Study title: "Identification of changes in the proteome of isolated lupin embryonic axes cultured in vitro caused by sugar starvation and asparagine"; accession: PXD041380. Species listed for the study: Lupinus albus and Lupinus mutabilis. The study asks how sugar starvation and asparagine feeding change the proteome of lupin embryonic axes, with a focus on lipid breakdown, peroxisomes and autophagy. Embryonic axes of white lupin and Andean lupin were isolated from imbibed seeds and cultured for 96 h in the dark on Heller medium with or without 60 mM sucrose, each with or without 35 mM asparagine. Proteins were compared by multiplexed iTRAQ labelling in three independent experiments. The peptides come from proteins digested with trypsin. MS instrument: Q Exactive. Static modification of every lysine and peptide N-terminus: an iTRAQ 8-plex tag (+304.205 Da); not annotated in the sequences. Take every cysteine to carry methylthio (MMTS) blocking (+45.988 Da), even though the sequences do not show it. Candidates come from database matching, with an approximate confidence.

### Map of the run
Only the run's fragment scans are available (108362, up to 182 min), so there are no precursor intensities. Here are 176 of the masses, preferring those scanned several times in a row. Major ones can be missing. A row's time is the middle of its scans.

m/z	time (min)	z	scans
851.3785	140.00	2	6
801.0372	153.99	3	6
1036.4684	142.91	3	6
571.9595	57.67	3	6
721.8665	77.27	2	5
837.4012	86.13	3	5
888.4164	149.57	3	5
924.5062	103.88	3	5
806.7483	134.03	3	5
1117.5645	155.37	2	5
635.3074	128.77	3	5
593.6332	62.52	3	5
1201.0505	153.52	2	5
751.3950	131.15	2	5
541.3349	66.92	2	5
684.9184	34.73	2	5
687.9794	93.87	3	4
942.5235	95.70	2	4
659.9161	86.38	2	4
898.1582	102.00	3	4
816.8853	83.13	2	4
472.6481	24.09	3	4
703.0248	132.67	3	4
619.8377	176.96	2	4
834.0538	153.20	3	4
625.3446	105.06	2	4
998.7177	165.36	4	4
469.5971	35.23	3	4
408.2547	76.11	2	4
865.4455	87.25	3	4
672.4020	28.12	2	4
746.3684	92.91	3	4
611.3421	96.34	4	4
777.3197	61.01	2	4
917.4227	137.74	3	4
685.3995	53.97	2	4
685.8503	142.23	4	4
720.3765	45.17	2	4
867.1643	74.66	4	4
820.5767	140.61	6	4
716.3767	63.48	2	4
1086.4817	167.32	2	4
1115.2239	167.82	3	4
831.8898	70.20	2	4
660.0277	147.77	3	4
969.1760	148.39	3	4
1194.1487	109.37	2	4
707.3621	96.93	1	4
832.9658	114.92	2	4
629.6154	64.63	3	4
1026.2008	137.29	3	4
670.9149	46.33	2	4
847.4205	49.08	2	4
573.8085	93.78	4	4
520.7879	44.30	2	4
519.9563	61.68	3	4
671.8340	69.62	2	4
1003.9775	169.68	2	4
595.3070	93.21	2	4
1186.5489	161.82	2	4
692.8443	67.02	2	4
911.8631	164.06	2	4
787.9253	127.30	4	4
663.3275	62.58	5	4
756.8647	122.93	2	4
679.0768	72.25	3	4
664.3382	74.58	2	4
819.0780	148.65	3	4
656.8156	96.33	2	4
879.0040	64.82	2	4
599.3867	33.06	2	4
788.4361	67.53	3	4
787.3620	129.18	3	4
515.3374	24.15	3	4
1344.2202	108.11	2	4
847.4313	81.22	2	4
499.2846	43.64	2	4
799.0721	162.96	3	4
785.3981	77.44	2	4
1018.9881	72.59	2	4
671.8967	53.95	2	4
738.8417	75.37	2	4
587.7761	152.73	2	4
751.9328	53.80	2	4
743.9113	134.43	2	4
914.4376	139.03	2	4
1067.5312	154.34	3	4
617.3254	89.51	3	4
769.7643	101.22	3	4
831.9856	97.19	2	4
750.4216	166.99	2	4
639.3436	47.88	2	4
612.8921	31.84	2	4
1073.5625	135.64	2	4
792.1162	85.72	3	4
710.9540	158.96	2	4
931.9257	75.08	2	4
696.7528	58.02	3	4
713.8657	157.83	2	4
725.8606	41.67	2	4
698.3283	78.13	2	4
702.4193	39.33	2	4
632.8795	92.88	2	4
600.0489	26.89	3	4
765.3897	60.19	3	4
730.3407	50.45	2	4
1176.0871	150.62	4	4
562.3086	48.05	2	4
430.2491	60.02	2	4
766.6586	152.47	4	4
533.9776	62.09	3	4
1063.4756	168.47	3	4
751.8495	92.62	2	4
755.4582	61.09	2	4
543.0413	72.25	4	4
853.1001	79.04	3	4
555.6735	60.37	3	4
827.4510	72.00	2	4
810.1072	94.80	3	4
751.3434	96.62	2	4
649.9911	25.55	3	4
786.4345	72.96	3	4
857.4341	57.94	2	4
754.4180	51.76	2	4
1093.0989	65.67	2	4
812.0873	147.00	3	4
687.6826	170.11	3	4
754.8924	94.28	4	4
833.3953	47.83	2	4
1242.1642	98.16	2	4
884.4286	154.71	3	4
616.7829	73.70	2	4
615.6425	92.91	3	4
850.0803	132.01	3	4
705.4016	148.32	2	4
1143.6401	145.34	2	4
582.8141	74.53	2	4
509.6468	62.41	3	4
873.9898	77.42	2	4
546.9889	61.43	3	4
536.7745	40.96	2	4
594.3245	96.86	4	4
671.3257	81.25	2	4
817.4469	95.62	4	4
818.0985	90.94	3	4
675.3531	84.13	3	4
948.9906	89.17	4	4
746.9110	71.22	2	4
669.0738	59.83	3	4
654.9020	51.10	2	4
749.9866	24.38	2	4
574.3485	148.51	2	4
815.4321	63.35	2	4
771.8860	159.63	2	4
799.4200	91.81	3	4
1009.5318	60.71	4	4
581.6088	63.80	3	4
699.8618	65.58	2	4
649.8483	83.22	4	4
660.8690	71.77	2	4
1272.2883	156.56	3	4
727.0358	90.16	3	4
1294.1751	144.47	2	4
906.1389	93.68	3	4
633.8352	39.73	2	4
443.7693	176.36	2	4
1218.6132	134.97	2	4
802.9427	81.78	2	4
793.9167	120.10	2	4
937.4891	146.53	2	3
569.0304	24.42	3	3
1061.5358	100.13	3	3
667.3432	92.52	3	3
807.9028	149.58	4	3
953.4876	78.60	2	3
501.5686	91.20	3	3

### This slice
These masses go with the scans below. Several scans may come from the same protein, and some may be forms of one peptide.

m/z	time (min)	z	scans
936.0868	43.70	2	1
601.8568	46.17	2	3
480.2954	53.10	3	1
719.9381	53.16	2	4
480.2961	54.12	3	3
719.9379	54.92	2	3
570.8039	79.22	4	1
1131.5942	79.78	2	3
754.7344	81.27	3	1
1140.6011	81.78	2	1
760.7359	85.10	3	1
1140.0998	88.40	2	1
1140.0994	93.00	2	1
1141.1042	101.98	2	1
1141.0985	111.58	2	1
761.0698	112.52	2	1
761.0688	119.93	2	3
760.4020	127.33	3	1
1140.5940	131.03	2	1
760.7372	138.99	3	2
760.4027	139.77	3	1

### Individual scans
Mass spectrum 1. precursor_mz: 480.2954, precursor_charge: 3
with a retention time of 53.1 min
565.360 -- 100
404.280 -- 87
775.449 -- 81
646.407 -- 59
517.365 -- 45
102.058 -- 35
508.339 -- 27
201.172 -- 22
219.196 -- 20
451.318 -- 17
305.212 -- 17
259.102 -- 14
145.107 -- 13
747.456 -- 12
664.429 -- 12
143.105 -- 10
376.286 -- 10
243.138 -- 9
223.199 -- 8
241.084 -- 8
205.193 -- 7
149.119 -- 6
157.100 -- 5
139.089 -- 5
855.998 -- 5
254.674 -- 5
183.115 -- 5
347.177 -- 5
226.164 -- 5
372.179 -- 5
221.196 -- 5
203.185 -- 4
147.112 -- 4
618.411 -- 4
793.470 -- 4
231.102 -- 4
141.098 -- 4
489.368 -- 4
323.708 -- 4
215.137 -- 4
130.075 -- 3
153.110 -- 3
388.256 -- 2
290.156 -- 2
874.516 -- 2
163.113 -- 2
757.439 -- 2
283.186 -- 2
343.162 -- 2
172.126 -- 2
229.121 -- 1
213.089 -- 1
Peaks accounted for:
m/z 226.164: y1 2+
m/z 254.674: y2 2+
m/z 283.186: y3 2+
m/z 305.212: tag ion
m/z 343.162: internal EVGG
m/z 372.179: internal IEE
m/z 376.286: a1
m/z 404.280: b1
m/z 451.318: y1
m/z 489.368: a2
m/z 508.339: y2
m/z 517.365: b2
m/z 565.360: y3
m/z 618.411: a3
m/z 646.407: b3
m/z 664.429: y4
m/z 747.456: a4
m/z 757.439: b4-H2O
m/z 775.449: b4
m/z 793.470: y5
m/z 874.516: b5
Match: VIEEVGGK
Conf.: 0.99
From: lactoylglutathione lyase (LLUT_LOCUS31768, A0AAV1YAA3, Lupinus luteus)

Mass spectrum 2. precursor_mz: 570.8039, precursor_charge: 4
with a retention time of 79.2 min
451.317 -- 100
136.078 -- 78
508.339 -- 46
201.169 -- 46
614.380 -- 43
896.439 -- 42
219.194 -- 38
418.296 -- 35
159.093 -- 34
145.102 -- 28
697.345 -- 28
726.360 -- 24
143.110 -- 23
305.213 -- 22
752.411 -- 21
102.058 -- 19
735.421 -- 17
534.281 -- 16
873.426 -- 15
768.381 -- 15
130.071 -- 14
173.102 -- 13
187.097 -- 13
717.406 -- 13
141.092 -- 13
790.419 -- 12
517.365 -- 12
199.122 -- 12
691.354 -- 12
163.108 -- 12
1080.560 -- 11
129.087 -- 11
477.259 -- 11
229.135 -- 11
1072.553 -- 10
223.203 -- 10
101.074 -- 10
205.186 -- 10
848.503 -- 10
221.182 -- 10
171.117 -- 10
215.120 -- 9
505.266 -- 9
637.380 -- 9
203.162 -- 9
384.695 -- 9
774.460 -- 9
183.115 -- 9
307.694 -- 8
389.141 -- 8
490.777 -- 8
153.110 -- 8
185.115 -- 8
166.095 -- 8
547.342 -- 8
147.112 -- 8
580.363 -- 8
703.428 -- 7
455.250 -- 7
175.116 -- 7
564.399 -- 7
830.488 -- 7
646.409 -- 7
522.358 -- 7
Peaks accounted for:
m/z 305.213: tag ion
m/z 307.694: y2 2+
m/z 451.317: y1
m/z 477.259: b2
m/z 534.281: b3
m/z 614.380: y2
m/z 697.345: b4
m/z 768.381: b5
m/z 896.439: b6
m/z 1080.560: b8
Match: GN[+0.9840]GYAQIAVGTDDVYK
Conf.: 0.98
From: lactoylglutathione lyase (LLUT_LOCUS31768, A0AAV1YAA3, Lupinus luteus)

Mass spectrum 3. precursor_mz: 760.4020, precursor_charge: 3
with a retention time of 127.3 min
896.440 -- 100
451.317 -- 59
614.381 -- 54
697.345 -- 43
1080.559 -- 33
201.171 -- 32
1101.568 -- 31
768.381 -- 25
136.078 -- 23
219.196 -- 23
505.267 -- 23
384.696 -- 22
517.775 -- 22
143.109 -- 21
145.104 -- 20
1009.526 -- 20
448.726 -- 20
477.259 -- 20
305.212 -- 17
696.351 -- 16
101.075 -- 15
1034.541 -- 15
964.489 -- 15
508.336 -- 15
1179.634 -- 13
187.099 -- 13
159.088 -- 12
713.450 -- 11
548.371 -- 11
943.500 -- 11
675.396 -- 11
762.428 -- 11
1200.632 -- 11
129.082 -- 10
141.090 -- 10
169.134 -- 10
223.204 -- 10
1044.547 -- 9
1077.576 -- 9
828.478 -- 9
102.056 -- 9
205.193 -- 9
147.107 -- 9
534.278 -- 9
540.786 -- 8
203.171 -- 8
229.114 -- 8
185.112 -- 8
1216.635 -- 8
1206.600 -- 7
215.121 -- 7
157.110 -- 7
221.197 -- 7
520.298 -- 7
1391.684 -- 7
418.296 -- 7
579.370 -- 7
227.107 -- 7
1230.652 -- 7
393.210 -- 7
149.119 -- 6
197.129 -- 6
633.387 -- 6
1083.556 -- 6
Relative to scan 2, the neutral mass is about 1.00 Da lighter. The peaks in common include that scan's y1 and y2. Shifted by that mass: scan 2's b4 to 696.351.
Peaks accounted for:
m/z 136.078: imm. Y
m/z 305.212: tag ion
m/z 451.317: y1
m/z 614.381: y2
m/z 696.351: b4
m/z 713.450: y3
m/z 828.478: y4
m/z 943.500: y5
m/z 1044.547: y6
m/z 1083.556: y7-H2O
m/z 1101.568: y7
m/z 1200.632: y8
Match: GNGYAQIAVGTDDVYK
Conf.: 0.90
From: lactoylglutathione lyase (LLUT_LOCUS31768, A0AAV1YAA3, Lupinus luteus)

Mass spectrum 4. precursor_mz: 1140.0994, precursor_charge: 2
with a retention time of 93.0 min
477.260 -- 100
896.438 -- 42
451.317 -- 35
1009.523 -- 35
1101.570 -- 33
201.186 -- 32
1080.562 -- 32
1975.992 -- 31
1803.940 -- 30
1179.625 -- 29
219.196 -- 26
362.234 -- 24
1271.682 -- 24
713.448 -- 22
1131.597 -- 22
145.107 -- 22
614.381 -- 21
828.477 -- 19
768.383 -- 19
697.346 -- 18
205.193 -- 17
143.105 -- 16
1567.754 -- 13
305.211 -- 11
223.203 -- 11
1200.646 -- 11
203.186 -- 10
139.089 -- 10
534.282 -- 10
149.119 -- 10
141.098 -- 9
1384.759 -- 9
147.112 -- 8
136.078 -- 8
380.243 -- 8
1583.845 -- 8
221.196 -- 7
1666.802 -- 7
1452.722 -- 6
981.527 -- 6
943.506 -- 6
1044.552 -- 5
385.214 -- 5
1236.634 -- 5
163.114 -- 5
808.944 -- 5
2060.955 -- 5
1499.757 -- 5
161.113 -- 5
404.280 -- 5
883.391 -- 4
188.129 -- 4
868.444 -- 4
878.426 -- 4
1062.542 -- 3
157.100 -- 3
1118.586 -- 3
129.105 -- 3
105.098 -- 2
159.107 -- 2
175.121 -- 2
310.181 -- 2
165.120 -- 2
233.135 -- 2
The same neutral mass as scan 3, in a different charge state, but 34 min earlier. Shared peaks include scan 3's y1, y2, y3, y4, y5, y6, y7 and y8.
Peaks accounted for:
m/z 136.078: imm. Y
m/z 305.211: tag ion
m/z 362.234: b1
m/z 451.317: y1
m/z 614.381: y2
m/z 713.448: y3
m/z 828.477: y4
m/z 878.426: b6-NH3
m/z 943.506: y5
m/z 1044.552: y6
m/z 1062.542: b8-NH3
m/z 1101.570: y7
m/z 1131.597: parent-NH3 2+
m/z 1200.646: y8
m/z 1271.682: y9
m/z 1384.759: y10
m/z 1583.845: y12
m/z 1803.940: y14
Match: GNGYAQIAVGTDDVYK
Conf.: 0.90
From: lactoylglutathione lyase (LLUT_LOCUS31768, A0AAV1YAA3, Lupinus luteus)

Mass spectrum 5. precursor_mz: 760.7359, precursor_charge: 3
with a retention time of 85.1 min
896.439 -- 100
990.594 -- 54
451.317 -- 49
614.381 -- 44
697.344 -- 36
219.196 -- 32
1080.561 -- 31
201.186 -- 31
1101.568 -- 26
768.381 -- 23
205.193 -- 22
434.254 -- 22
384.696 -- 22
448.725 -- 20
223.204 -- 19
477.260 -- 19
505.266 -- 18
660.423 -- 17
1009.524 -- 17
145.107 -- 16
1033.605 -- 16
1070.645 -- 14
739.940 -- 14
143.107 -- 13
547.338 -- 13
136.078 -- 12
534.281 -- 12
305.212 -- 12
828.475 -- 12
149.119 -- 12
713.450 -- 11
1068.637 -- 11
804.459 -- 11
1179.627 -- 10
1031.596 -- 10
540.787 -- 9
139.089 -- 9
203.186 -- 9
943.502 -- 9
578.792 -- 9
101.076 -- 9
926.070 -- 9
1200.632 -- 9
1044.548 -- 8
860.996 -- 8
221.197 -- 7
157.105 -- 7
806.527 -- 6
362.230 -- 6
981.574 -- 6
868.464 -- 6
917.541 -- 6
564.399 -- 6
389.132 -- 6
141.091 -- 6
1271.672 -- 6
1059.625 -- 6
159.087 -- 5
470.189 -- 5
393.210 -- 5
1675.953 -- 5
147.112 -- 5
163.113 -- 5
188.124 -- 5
The same neutral mass as scan 2, in a different charge state, but 6 min later. Shared peaks include scan 2's b2, b3, b4, b5, b6, b8, y1 and y2.
Peaks accounted for:
m/z 305.212: tag ion
m/z 362.230: b1
m/z 389.132: internal GTDD
m/z 451.317: y1
m/z 477.260: b2
m/z 534.281: b3
m/z 614.381: y2
m/z 697.344: b4
m/z 713.450: y3
m/z 768.381: b5
m/z 828.475: y4
m/z 896.439: b6
m/z 943.502: y5
m/z 1009.524: b7
m/z 1044.548: y6
m/z 1080.561: b8
m/z 1101.568: y7
m/z 1179.627: b9
m/z 1200.632: y8
m/z 1271.672: y9
Match: GN[+0.9840]GYAQIAVGTDDVYK
Conf.: 0.99
From: lactoylglutathione lyase (LLUT_LOCUS31768, A0AAV1YAA3, Lupinus luteus)

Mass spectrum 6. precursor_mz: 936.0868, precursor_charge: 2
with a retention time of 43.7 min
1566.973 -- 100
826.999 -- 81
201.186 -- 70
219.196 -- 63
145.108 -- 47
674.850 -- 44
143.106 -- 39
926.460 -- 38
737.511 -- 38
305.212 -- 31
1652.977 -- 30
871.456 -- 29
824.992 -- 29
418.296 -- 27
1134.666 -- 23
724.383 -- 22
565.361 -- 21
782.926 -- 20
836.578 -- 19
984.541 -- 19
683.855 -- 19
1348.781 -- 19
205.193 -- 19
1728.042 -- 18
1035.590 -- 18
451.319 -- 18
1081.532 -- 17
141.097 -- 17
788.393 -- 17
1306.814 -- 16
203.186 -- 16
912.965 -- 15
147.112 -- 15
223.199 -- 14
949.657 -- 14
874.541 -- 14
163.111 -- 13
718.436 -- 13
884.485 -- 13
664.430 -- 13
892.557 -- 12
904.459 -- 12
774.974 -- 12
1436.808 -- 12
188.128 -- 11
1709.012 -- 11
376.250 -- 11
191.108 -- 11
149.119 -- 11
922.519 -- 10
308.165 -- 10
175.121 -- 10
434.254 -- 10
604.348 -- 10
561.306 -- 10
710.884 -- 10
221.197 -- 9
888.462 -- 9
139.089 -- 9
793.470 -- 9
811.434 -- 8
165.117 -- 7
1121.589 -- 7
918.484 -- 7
Against scan 1, this peptide measures about 432.29 Da heavier. Recurring here: scan 1's y1, y3, y4 and y5. Shifted by that mass: scan 1's b1 to 836.578 (b2 here), b2 to 949.657 (b3 here), b5 to 1306.814 (b6 here).
Peaks accounted for:
m/z 305.212: tag ion
m/z 451.319: y1
m/z 565.361: y3
m/z 664.430: y4
m/z 737.511: b1
m/z 793.470: y5
m/z 836.578: b2
m/z 922.519: y6
m/z 949.657: b3
m/z 1035.590: y7
m/z 1134.666: y8
m/z 1306.814: b6
Match: KVIEEVGGK
Conf.: 0.90
From: lactoylglutathione lyase (LLUT_LOCUS31768, A0AAV1YAA3, Lupinus luteus)

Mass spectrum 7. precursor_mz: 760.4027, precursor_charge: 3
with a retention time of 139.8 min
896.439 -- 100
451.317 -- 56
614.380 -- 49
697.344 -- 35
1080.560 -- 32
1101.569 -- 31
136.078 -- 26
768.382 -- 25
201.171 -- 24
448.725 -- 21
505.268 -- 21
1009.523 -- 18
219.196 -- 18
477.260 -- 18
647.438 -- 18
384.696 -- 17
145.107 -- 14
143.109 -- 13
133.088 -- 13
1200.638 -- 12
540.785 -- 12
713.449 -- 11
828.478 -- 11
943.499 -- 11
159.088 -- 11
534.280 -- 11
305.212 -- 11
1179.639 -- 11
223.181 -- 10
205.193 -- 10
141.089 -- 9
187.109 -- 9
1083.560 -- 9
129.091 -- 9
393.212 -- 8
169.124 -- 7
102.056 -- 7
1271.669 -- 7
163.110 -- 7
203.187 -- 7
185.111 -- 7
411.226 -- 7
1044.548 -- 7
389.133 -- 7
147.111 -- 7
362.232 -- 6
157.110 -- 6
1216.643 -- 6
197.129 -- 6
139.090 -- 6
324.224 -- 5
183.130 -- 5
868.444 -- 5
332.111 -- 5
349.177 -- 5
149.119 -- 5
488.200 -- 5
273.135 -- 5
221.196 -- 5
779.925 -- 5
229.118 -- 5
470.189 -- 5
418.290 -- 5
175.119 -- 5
Same neutral mass as scan 4, in a different charge state, but 47 min later. The peaks in common include scan 4's y2, y3, y4, y5, y6, y7, y8 and y9.
Peaks accounted for:
m/z 305.212: tag ion
m/z 362.232: b1
m/z 451.317: y1
m/z 614.380: y2
m/z 713.449: y3
m/z 828.478: y4
m/z 943.499: y5
m/z 1044.548: y6
m/z 1083.560: y7-H2O
m/z 1101.569: y7
m/z 1200.638: y8
m/z 1271.669: y9
Match: GNGYAQIAVGTDDVYK
Conf.: 0.90
From: lactoylglutathione lyase (LLUT_LOCUS31768, A0AAV1YAA3, Lupinus luteus)

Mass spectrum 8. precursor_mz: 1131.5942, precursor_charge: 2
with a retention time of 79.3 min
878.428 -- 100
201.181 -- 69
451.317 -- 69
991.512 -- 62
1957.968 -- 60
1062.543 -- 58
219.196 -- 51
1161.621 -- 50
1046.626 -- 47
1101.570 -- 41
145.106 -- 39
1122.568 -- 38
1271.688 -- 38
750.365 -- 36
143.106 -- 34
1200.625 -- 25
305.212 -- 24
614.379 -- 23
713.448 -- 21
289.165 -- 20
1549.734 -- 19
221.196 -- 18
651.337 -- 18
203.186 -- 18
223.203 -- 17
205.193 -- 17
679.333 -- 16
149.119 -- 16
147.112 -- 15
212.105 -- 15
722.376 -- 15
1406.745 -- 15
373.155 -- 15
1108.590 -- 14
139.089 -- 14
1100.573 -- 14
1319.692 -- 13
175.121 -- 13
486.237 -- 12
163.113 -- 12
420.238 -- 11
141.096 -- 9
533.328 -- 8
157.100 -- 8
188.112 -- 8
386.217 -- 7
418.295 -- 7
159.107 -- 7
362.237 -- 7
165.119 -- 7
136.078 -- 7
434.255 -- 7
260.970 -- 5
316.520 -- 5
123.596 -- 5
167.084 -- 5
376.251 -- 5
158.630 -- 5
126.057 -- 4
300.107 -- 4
Against scan 3, the neutral mass is about 17.01 Da lighter. Recurring here: that scan's y1, y2, y3, y7 and y8. Shifted by that mass: scan 3's b4 to 679.333.
Peaks accounted for:
m/z 136.078: imm. Y
m/z 305.212: tag ion
m/z 362.237: b1
m/z 451.317: y1
m/z 614.379: y2
m/z 651.337: a4
m/z 679.333: b4
m/z 713.448: y3
m/z 722.376: a5
m/z 750.365: b5
m/z 878.428: b6
m/z 991.512: b7
m/z 1062.543: b8
m/z 1101.570: y7
m/z 1161.621: b9
m/z 1200.625: y8
m/z 1271.688: y9
m/z 1319.692: b11
m/z 1549.734: b13
Match: GN[-17.0265]GYAQIAVGTDDVYK
Conf.: 0.70
From: lactoylglutathione lyase (LLUT_LOCUS31768, A0AAV1YAA3, Lupinus luteus), if the peptide is right

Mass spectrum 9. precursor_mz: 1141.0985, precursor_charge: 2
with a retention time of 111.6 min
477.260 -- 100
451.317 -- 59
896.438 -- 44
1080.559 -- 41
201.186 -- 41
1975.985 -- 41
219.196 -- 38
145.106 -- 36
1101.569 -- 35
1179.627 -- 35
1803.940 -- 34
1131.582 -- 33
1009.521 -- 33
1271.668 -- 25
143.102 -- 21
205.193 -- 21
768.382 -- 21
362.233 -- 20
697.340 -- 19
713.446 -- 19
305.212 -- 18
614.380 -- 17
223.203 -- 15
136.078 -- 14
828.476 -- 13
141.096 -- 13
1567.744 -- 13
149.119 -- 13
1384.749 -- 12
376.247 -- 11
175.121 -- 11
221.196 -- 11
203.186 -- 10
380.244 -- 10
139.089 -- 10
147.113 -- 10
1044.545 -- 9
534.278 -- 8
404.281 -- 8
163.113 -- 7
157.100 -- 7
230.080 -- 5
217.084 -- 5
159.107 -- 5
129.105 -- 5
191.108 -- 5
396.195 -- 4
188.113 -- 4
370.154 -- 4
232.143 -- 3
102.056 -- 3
Peaks accounted for:
m/z 305.212: tag ion
m/z 362.233: b1
m/z 451.317: y1
m/z 477.260: b2
m/z 534.278: b3
m/z 614.380: y2
m/z 697.340: b4
m/z 713.446: y3
m/z 768.382: b5
m/z 828.476: y4
m/z 896.438: b6
m/z 1009.521: b7
m/z 1044.545: y6
m/z 1080.559: b8
m/z 1101.569: y7
m/z 1131.582: parent-H2O 2+
m/z 1179.627: b9
m/z 1271.668: y9
m/z 1384.749: y10
m/z 1567.744: b13
m/z 1803.940: y14
Match: GN[+0.9840]GYAQIAVGTDDVYK picked at isotope +1
Conf.: 0.90
From: lactoylglutathione lyase (LLUT_LOCUS31768, A0AAV1YAA3, Lupinus luteus)

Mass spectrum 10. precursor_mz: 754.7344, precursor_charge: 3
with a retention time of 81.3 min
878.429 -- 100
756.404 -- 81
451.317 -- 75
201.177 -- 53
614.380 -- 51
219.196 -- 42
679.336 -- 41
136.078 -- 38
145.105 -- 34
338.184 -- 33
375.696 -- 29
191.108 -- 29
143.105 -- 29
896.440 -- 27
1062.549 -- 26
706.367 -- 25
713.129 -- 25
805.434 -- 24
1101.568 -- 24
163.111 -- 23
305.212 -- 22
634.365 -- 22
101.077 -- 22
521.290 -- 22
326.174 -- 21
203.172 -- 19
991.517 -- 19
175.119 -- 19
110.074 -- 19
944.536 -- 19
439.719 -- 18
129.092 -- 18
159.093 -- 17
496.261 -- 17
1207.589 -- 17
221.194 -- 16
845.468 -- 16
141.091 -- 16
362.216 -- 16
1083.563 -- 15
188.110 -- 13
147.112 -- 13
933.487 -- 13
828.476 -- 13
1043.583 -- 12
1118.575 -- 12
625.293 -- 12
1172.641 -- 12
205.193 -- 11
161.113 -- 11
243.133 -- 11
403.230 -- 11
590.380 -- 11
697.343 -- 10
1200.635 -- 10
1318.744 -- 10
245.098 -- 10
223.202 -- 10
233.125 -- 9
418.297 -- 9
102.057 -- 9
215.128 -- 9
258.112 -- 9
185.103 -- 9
Relative to scan 3, this peptide measures about 17.00 Da lighter. Shared peaks include that scan's y1, y2, y4, y7 and y8. Moved by the same mass: that scan's b4 to 679.336.
Peaks accounted for:
m/z 136.078: imm. Y
m/z 305.212: tag ion
m/z 451.317: y1
m/z 614.380: y2
m/z 679.336: b4
m/z 828.476: y4
m/z 878.429: b6
m/z 991.517: b7
m/z 1062.549: b8
m/z 1083.563: y7-H2O
m/z 1101.568: y7
m/z 1200.635: y8
Match: GN[-17.0265]GYAQIAVGTDDVYK
Conf.: 0.70
From: lactoylglutathione lyase (LLUT_LOCUS31768, A0AAV1YAA3, Lupinus luteus), if the peptide is right

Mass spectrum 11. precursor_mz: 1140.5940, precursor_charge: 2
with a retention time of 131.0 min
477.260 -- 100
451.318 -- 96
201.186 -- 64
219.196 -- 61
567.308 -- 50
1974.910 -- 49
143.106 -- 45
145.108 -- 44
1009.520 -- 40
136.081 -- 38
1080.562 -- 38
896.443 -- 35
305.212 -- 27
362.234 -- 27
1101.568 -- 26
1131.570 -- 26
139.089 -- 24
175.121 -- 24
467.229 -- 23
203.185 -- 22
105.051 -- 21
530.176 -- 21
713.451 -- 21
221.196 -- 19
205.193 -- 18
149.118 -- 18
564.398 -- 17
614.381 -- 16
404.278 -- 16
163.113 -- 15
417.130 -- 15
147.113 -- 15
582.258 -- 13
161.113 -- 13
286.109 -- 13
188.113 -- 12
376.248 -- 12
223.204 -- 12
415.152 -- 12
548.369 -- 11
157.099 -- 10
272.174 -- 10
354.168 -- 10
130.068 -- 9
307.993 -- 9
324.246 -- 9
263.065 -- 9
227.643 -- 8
The same neutral mass as scan 5, in a different charge state, but 46 min later. Shared peaks include that scan's b2, b6, b7, b8, y1, y2, y3 and y7.
Peaks accounted for:
m/z 305.212: tag ion
m/z 362.234: b1
m/z 451.318: y1
m/z 477.260: b2
m/z 614.381: y2
m/z 713.451: y3
m/z 896.443: b6
m/z 1009.520: b7
m/z 1080.562: b8
m/z 1101.568: y7
Match: GN[+0.9840]GYAQIAVGTDDVYK
Conf.: 0.98
From: lactoylglutathione lyase (LLUT_LOCUS31768, A0AAV1YAA3, Lupinus luteus)

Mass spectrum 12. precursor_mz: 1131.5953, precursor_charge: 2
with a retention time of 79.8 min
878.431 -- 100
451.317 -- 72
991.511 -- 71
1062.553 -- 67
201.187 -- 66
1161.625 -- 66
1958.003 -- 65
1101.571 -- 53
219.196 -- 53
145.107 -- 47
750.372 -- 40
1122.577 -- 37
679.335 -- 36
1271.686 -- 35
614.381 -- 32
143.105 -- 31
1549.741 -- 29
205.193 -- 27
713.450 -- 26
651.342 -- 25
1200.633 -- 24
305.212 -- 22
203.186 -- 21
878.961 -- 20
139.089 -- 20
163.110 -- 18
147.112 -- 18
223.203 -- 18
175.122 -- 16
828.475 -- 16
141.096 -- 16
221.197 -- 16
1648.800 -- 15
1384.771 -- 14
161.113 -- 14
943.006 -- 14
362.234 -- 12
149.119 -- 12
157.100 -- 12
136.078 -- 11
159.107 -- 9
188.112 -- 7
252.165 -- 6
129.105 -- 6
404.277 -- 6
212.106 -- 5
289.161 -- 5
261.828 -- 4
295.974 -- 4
Compared with scan 3, the neutral mass is about 17.01 Da lighter. The peaks in common include scan 3's y1, y2, y3, y4, y7 and y8. Moved by the same mass: that scan's b4 to 679.335.
Peaks accounted for:
m/z 305.212: tag ion
m/z 362.234: b1
m/z 451.317: y1
m/z 614.381: y2
m/z 651.342: a4
m/z 679.335: b4
m/z 713.450: y3
m/z 750.372: b5
m/z 828.475: y4
m/z 878.431: b6
m/z 991.511: b7
m/z 1062.553: b8
m/z 1101.571: y7
m/z 1161.625: b9
m/z 1200.633: y8
m/z 1271.686: y9
m/z 1384.771: y10
m/z 1549.741: b13
m/z 1648.800: b14
Match: GN[-17.0265]GYAQIAVGTDDVYK
Conf.: 0.70
From: lactoylglutathione lyase (LLUT_LOCUS31768, A0AAV1YAA3, Lupinus luteus), if the peptide is right

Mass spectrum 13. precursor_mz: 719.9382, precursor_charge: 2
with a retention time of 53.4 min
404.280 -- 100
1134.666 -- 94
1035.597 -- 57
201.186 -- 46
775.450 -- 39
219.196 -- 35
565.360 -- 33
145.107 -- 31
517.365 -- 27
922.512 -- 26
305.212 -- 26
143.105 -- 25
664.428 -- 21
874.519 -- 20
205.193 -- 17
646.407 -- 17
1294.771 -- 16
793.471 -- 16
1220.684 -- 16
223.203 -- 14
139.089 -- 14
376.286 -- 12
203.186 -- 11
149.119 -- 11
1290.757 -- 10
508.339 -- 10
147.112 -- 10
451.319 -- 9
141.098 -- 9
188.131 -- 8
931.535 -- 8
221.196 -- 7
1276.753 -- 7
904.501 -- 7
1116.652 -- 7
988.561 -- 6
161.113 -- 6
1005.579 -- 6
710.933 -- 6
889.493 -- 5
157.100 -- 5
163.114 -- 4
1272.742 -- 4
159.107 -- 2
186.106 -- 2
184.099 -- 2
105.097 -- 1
The same neutral mass as scan 1, in a different charge state and at about the same time. Shared peaks include scan 1's b3, b4, b5, y1, y2, y3, y4 and y5.
Peaks accounted for:
m/z 305.212: tag ion
m/z 376.286: a1
m/z 404.280: b1
m/z 451.319: y1
m/z 508.339: y2
m/z 517.365: b2
m/z 565.360: y3
m/z 646.407: b3
m/z 664.428: y4
m/z 710.933: parent-H2O 2+
m/z 775.450: b4
m/z 793.471: y5
m/z 874.519: b5
m/z 904.501: y6-H2O
m/z 922.512: y6
m/z 931.535: b6
m/z 988.561: b7
m/z 1035.597: y7
Match: VIEEVGGK
Conf.: 0.99
From: lactoylglutathione lyase (LLUT_LOCUS31768, A0AAV1YAA3, Lupinus luteus)

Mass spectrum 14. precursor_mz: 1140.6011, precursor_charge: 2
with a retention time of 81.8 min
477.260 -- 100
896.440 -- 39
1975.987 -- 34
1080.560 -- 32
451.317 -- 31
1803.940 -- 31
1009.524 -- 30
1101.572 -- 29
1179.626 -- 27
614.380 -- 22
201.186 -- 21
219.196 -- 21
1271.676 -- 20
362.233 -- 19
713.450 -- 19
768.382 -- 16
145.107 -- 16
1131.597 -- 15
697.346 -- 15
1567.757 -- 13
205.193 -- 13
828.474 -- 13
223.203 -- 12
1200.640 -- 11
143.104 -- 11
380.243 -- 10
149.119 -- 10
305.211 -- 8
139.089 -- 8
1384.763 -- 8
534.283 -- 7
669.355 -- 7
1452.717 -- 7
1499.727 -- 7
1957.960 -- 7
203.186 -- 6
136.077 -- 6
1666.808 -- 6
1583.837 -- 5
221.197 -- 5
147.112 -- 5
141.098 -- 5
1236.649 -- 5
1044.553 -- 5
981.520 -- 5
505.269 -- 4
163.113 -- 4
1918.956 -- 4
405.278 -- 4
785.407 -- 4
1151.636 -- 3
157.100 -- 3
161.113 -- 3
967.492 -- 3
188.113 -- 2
The same neutral mass as scan 2, at another charge, but 3 min later. Recurring here: scan 2's b2, b3, b4, b5, b6, b8, y1 and y2.
Peaks accounted for:
m/z 136.077: imm. Y
m/z 305.211: tag ion
m/z 362.233: b1
m/z 451.317: y1
m/z 477.260: b2
m/z 534.283: b3
m/z 614.380: y2
m/z 669.355: a4
m/z 697.346: b4
m/z 713.450: y3
m/z 768.382: b5
m/z 828.474: y4
m/z 896.440: b6
m/z 1009.524: b7
m/z 1044.553: y6
m/z 1080.560: b8
m/z 1101.572: y7
m/z 1131.597: parent-H2O 2+
m/z 1151.636: a9
m/z 1179.626: b9
m/z 1200.640: y8
m/z 1236.649: b10
m/z 1271.676: y9
m/z 1384.763: y10
m/z 1452.717: b12
m/z 1567.757: b13
m/z 1666.808: b14
m/z 1803.940: y14
m/z 1918.956: y15
Match: GN[+0.9840]GYAQIAVGTDDVYK
Conf.: 0.99
From: lactoylglutathione lyase (LLUT_LOCUS31768, A0AAV1YAA3, Lupinus luteus)

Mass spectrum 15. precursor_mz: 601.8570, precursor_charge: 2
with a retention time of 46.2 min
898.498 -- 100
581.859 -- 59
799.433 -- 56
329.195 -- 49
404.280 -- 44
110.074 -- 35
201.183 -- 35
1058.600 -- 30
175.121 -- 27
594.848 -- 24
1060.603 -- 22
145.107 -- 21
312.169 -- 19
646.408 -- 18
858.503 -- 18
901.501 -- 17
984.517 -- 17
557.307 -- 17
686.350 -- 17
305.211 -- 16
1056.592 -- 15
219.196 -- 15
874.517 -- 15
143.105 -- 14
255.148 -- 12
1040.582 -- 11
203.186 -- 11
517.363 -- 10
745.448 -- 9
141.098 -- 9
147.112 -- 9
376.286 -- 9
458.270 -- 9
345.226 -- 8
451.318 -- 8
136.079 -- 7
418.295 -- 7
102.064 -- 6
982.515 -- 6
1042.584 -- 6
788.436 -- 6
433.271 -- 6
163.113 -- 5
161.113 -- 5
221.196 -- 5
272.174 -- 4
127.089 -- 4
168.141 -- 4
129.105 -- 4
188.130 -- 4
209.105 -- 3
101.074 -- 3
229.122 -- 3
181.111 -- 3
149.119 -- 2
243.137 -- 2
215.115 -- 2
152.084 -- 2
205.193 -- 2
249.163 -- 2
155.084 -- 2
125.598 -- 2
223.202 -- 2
Peaks accounted for:
m/z 175.121: y1
m/z 255.148: y2-NH3
m/z 272.174: y2
m/z 305.211: tag ion
m/z 312.169: y3-NH3
m/z 329.195: y3
m/z 376.286: a1
m/z 404.280: b1
m/z 517.363: b2
m/z 557.307: y5
m/z 646.408: b3
m/z 686.350: y6
m/z 799.433: y7
m/z 874.517: b5
Match: VIEVEGPR
Conf.: 0.99
From: Putative ribosomal protein L6, alpha-beta (Lalb_Chr08g0239471, A0A6A4Q5L7, Lupinus albus)

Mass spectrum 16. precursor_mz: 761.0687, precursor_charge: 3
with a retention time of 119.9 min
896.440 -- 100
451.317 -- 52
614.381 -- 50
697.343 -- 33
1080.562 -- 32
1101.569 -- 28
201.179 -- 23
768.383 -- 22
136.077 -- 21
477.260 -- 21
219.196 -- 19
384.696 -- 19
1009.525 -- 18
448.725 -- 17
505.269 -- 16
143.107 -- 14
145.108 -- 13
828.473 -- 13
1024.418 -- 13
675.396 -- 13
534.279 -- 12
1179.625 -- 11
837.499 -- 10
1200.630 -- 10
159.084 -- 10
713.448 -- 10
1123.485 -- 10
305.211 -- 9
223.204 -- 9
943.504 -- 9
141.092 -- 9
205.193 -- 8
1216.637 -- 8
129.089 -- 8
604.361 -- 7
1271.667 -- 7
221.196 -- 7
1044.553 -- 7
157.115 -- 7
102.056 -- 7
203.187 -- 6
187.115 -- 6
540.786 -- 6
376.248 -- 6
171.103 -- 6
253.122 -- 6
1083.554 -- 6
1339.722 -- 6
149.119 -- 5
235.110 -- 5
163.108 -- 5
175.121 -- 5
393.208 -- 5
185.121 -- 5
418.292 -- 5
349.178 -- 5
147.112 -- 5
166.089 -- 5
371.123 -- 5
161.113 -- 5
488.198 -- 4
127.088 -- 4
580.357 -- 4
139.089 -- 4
Peaks accounted for:
m/z 136.077: imm. Y
m/z 235.110: internal YA
m/z 305.211: tag ion
m/z 451.317: y1
m/z 477.260: b2
m/z 534.279: b3
m/z 614.381: y2
m/z 697.343: b4
m/z 713.448: y3
m/z 768.383: b5
m/z 828.473: y4
m/z 896.440: b6
m/z 943.504: y5
m/z 1009.525: b7
m/z 1044.553: y6
m/z 1080.562: b8
m/z 1083.554: y7-H2O
m/z 1101.569: y7
m/z 1179.625: b9
m/z 1200.630: y8
m/z 1271.667: y9
Match: GN[+0.9840]GYAQIAVGTDDVYK picked at isotope +1
Conf.: 0.90
From: lactoylglutathione lyase (LLUT_LOCUS31768, A0AAV1YAA3, Lupinus luteus)

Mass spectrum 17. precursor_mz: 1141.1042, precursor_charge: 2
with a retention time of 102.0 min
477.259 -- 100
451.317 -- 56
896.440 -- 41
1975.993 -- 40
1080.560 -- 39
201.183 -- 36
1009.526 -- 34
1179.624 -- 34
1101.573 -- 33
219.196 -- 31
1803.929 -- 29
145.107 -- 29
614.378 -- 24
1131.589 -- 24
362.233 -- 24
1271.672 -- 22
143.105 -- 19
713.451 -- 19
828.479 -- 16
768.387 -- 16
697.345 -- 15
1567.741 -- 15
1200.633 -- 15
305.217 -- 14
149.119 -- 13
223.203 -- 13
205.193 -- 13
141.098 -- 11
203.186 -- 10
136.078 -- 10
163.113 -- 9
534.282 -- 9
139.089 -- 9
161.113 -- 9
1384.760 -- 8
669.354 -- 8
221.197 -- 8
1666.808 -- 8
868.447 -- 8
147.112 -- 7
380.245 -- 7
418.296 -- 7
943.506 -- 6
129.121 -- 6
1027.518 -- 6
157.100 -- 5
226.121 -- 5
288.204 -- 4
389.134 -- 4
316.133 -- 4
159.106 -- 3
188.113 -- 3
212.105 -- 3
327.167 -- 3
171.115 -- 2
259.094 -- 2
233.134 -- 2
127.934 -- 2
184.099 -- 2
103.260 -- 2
Peaks accounted for:
m/z 136.078: imm. Y
m/z 362.233: b1
m/z 451.317: y1
m/z 477.259: b2
m/z 534.282: b3
m/z 614.378: y2
m/z 669.354: a4
m/z 697.345: b4
m/z 713.451: y3
m/z 768.387: b5
m/z 828.479: y4
m/z 868.447: a6
m/z 896.440: b6
m/z 943.506: y5
m/z 1009.526: b7
m/z 1027.518: y6-NH3
m/z 1080.560: b8
m/z 1101.573: y7
m/z 1131.589: parent-H2O 2+
m/z 1179.624: b9
m/z 1200.633: y8
m/z 1271.672: y9
m/z 1384.760: y10
m/z 1567.741: b13
m/z 1666.808: b14
m/z 1803.929: y14
Match: GN[+0.9840]GYAQIAVGTDDVYK picked at isotope +1
Conf.: 0.90
From: lactoylglutathione lyase (LLUT_LOCUS31768, A0AAV1YAA3, Lupinus luteus)

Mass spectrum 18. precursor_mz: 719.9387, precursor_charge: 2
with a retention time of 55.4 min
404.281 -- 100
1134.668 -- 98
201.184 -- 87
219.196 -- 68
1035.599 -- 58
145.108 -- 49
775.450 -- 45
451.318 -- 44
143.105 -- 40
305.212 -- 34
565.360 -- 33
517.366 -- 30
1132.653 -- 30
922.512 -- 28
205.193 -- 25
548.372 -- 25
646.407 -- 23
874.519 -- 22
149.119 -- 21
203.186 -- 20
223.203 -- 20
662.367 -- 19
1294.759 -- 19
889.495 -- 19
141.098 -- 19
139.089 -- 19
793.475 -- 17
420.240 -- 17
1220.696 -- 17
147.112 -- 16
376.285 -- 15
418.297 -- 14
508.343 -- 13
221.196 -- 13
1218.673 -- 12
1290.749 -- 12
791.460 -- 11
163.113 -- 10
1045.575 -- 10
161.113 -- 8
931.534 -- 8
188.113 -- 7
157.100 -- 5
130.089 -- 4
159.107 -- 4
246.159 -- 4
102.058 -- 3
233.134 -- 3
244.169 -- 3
Same precursor as scan 13, but 2 min later. Shared peaks include that scan's b5, b6, y1, y2, y3, y5, y6 and y7.
Peaks accounted for:
m/z 305.212: tag ion
m/z 376.285: a1
m/z 404.281: b1
m/z 451.318: y1
m/z 508.343: y2
m/z 517.366: b2
m/z 565.360: y3
m/z 646.407: b3
m/z 775.450: b4
m/z 793.475: y5
m/z 874.519: b5
m/z 922.512: y6
m/z 931.534: b6
m/z 1035.599: y7
Match: VIEEVGGK
Conf.: 0.99
From: lactoylglutathione lyase (LLUT_LOCUS31768, A0AAV1YAA3, Lupinus luteus)

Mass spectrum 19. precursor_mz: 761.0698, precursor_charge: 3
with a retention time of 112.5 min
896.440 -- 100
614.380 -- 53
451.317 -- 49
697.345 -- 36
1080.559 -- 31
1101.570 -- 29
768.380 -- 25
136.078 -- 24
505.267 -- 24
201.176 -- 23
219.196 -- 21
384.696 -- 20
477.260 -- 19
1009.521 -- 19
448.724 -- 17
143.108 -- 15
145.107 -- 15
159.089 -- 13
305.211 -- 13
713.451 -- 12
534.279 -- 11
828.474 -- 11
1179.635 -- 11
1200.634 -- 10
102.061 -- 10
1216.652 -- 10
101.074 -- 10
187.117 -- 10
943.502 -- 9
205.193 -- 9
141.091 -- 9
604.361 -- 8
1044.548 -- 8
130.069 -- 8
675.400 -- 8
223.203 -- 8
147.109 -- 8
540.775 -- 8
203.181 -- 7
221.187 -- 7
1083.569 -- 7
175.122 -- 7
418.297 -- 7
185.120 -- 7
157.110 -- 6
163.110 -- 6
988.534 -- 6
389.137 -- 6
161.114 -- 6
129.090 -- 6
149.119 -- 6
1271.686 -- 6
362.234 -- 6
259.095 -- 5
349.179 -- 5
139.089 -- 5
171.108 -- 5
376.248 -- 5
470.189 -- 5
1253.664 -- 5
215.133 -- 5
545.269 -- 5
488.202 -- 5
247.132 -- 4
Peaks accounted for:
m/z 305.211: tag ion
m/z 362.234: b1
m/z 451.317: y1
m/z 477.260: b2
m/z 534.279: b3
m/z 614.380: y2
m/z 697.345: b4
m/z 713.451: y3
m/z 768.380: b5
m/z 828.474: y4
m/z 896.440: b6
m/z 943.502: y5
m/z 1009.521: b7
m/z 1044.548: y6
m/z 1080.559: b8
m/z 1083.569: y7-H2O
m/z 1101.570: y7
m/z 1179.635: b9
m/z 1200.634: y8
m/z 1253.664: y9-H2O
m/z 1271.686: y9
Match: GN[+0.9840]GYAQIAVGTDDVYK picked at isotope +1
Conf.: 0.90
From: lactoylglutathione lyase (LLUT_LOCUS31768, A0AAV1YAA3, Lupinus luteus)

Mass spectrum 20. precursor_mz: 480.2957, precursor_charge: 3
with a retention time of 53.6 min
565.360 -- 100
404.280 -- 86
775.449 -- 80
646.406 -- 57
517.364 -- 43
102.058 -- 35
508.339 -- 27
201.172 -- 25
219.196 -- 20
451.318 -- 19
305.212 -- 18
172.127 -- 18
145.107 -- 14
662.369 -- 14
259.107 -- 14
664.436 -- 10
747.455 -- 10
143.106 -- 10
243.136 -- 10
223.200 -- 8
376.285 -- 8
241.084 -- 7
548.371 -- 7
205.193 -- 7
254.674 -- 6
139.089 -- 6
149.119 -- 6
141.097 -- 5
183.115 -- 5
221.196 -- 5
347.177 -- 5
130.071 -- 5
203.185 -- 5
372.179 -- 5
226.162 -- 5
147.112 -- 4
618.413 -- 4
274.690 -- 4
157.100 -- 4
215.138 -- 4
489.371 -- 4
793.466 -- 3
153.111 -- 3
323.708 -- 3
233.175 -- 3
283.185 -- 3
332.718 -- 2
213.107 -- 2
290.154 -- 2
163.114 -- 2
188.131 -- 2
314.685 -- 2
The same precursor as scan 1. The peaks in common include that scan's b4, y1, y1 2+, y2, y2 2+, y3, y3 2+ and y5.
Peaks accounted for:
m/z 215.138: internal IE-CO
m/z 226.162: y1 2+
m/z 243.136: internal IE
m/z 254.674: y2 2+
m/z 283.185: y3 2+
m/z 305.212: tag ion
m/z 332.718: y4 2+
m/z 372.179: internal IEE
m/z 376.285: a1
m/z 404.280: b1
m/z 451.318: y1
m/z 489.371: a2
m/z 508.339: y2
m/z 517.364: b2
m/z 565.360: y3
m/z 618.413: a3
m/z 646.406: b3
m/z 747.455: a4
m/z 775.449: b4
m/z 793.466: y5
Match: VIEEVGGK
Conf.: 0.99
From: lactoylglutathione lyase (LLUT_LOCUS31768, A0AAV1YAA3, Lupinus luteus)

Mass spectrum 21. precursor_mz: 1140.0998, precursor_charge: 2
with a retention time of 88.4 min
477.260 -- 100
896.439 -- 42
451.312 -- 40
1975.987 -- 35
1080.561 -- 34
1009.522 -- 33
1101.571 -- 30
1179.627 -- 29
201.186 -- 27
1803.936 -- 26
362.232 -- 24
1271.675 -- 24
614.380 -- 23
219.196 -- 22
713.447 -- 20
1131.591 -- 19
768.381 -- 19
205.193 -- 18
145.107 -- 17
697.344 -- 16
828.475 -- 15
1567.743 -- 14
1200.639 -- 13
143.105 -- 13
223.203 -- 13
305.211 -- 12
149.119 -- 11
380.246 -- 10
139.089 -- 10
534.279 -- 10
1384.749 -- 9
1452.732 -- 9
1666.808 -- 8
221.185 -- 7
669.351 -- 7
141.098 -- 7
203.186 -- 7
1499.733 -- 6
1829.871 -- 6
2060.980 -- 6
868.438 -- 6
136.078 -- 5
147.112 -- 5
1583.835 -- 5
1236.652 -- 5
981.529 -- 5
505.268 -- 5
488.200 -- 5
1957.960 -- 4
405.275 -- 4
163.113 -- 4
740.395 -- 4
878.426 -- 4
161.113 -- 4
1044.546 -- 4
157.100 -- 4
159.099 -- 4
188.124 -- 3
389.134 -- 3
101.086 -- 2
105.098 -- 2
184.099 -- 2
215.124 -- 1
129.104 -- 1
The same precursor as scan 4, but 5 min earlier. Recurring here: that scan's y3, y4, y6, y7, y8, y9, y10 and y14.
Peaks accounted for:
m/z 305.211: tag ion
m/z 362.232: b1
m/z 451.312: y1
m/z 614.380: y2
m/z 713.447: y3
m/z 828.475: y4
m/z 878.426: b6-NH3
m/z 1044.546: y6
m/z 1101.571: y7
m/z 1131.591: parent-NH3 2+
m/z 1200.639: y8
m/z 1271.675: y9
m/z 1384.749: y10
m/z 1803.936: y14
Match: GNGYAQIAVGTDDVYK
Conf.: 0.90
From: lactoylglutathione lyase (LLUT_LOCUS31768, A0AAV1YAA3, Lupinus luteus)

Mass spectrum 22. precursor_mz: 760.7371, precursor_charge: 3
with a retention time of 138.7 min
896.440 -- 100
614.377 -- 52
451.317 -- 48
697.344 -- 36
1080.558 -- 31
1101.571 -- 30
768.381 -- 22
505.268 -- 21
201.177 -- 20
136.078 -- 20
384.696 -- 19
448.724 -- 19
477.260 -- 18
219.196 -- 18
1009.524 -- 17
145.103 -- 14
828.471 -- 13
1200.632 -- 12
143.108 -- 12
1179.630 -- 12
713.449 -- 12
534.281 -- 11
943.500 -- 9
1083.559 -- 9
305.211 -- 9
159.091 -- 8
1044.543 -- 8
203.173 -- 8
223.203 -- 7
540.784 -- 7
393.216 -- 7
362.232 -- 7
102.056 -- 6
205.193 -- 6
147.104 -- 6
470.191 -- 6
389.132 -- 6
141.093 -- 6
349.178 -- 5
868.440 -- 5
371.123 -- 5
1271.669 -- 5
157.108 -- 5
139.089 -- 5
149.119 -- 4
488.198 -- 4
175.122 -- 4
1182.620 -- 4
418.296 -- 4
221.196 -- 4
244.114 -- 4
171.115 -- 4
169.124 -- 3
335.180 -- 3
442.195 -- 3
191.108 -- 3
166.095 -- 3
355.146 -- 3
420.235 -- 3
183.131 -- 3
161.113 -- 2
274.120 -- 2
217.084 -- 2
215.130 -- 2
Same neutral mass as scan 14, at another charge, but 57 min later. Recurring here: that scan's y1, y2, y3, y4, y6, y7, y8 and y9.
Peaks accounted for:
m/z 305.211: tag ion
m/z 362.232: b1
m/z 389.132: internal GTDD
m/z 451.317: y1
m/z 477.260: b2
m/z 534.281: b3
m/z 614.377: y2
m/z 697.344: b4
m/z 713.449: y3
m/z 768.381: b5
m/z 828.471: y4
m/z 868.440: a6
m/z 896.440: b6
m/z 943.500: y5
m/z 1009.524: b7
m/z 1044.543: y6
m/z 1080.558: b8
m/z 1083.559: y7-H2O
m/z 1101.571: y7
m/z 1179.630: b9
m/z 1182.620: y8-H2O
m/z 1200.632: y8
m/z 1271.669: y9
Match: GN[+0.9840]GYAQIAVGTDDVYK
Conf.: 0.99
From: lactoylglutathione lyase (LLUT_LOCUS31768, A0AAV1YAA3, Lupinus luteus)

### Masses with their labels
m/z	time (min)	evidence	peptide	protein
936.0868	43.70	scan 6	KVIEEVGGK	lactoylglutathione lyase (A0AAV1YAA3)
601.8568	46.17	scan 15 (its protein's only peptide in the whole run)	VIEVEGPR	Putative ribosomal protein L6, alpha-beta (A0A6A4Q5L7) (rests on one peptide)
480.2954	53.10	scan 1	VIEEVGGK	lactoylglutathione lyase (A0AAV1YAA3)
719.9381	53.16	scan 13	VIEEVGGK	lactoylglutathione lyase (A0AAV1YAA3)
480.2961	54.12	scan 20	VIEEVGGK	lactoylglutathione lyase (A0AAV1YAA3)
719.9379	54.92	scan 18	VIEEVGGK	lactoylglutathione lyase (A0AAV1YAA3)
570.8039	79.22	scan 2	GN[+0.9840]GYAQIAVGTDDVYK	lactoylglutathione lyase (A0AAV1YAA3)
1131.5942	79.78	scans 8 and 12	GN[-17.0265]GYAQIAVGTDDVYK (uncertain)	lactoylglutathione lyase (A0AAV1YAA3), if the peptide is right
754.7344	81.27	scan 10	GN[-17.0265]GYAQIAVGTDDVYK (uncertain)	lactoylglutathione lyase (A0AAV1YAA3), if the peptide is right
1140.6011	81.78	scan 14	GN[+0.9840]GYAQIAVGTDDVYK	lactoylglutathione lyase (A0AAV1YAA3)
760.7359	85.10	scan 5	GN[+0.9840]GYAQIAVGTDDVYK	lactoylglutathione lyase (A0AAV1YAA3)
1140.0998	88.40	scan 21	GNGYAQIAVGTDDVYK	lactoylglutathione lyase (A0AAV1YAA3)
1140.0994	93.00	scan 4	GNGYAQIAVGTDDVYK	lactoylglutathione lyase (A0AAV1YAA3)
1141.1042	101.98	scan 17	GN[+0.9840]GYAQIAVGTDDVYK picked at isotope +1	lactoylglutathione lyase (A0AAV1YAA3)
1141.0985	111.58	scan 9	GN[+0.9840]GYAQIAVGTDDVYK picked at isotope +1	lactoylglutathione lyase (A0AAV1YAA3)
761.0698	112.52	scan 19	GN[+0.9840]GYAQIAVGTDDVYK picked at isotope +1	lactoylglutathione lyase (A0AAV1YAA3)
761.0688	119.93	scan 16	GN[+0.9840]GYAQIAVGTDDVYK picked at isotope +1	lactoylglutathione lyase (A0AAV1YAA3)
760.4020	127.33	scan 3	GNGYAQIAVGTDDVYK	lactoylglutathione lyase (A0AAV1YAA3)
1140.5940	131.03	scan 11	GN[+0.9840]GYAQIAVGTDDVYK	lactoylglutathione lyase (A0AAV1YAA3)
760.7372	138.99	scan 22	GN[+0.9840]GYAQIAVGTDDVYK	lactoylglutathione lyase (A0AAV1YAA3)
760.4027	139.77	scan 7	GNGYAQIAVGTDDVYK	lactoylglutathione lyase (A0AAV1YAA3)

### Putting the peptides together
- Scans 1, 2, 3, 4, 5, 6, 7, 9, 11, 13, 14, 16, 17, 18, 19, 20, 21 and 22: 3 peptides of lactoylglutathione lyase (LLUT_LOCUS31768, A0AAV1YAA3, Lupinus luteus). These scans cover residues 211-226 and 233-241 of its 281 residues. Scans 8, 10 and 12 may belong here too.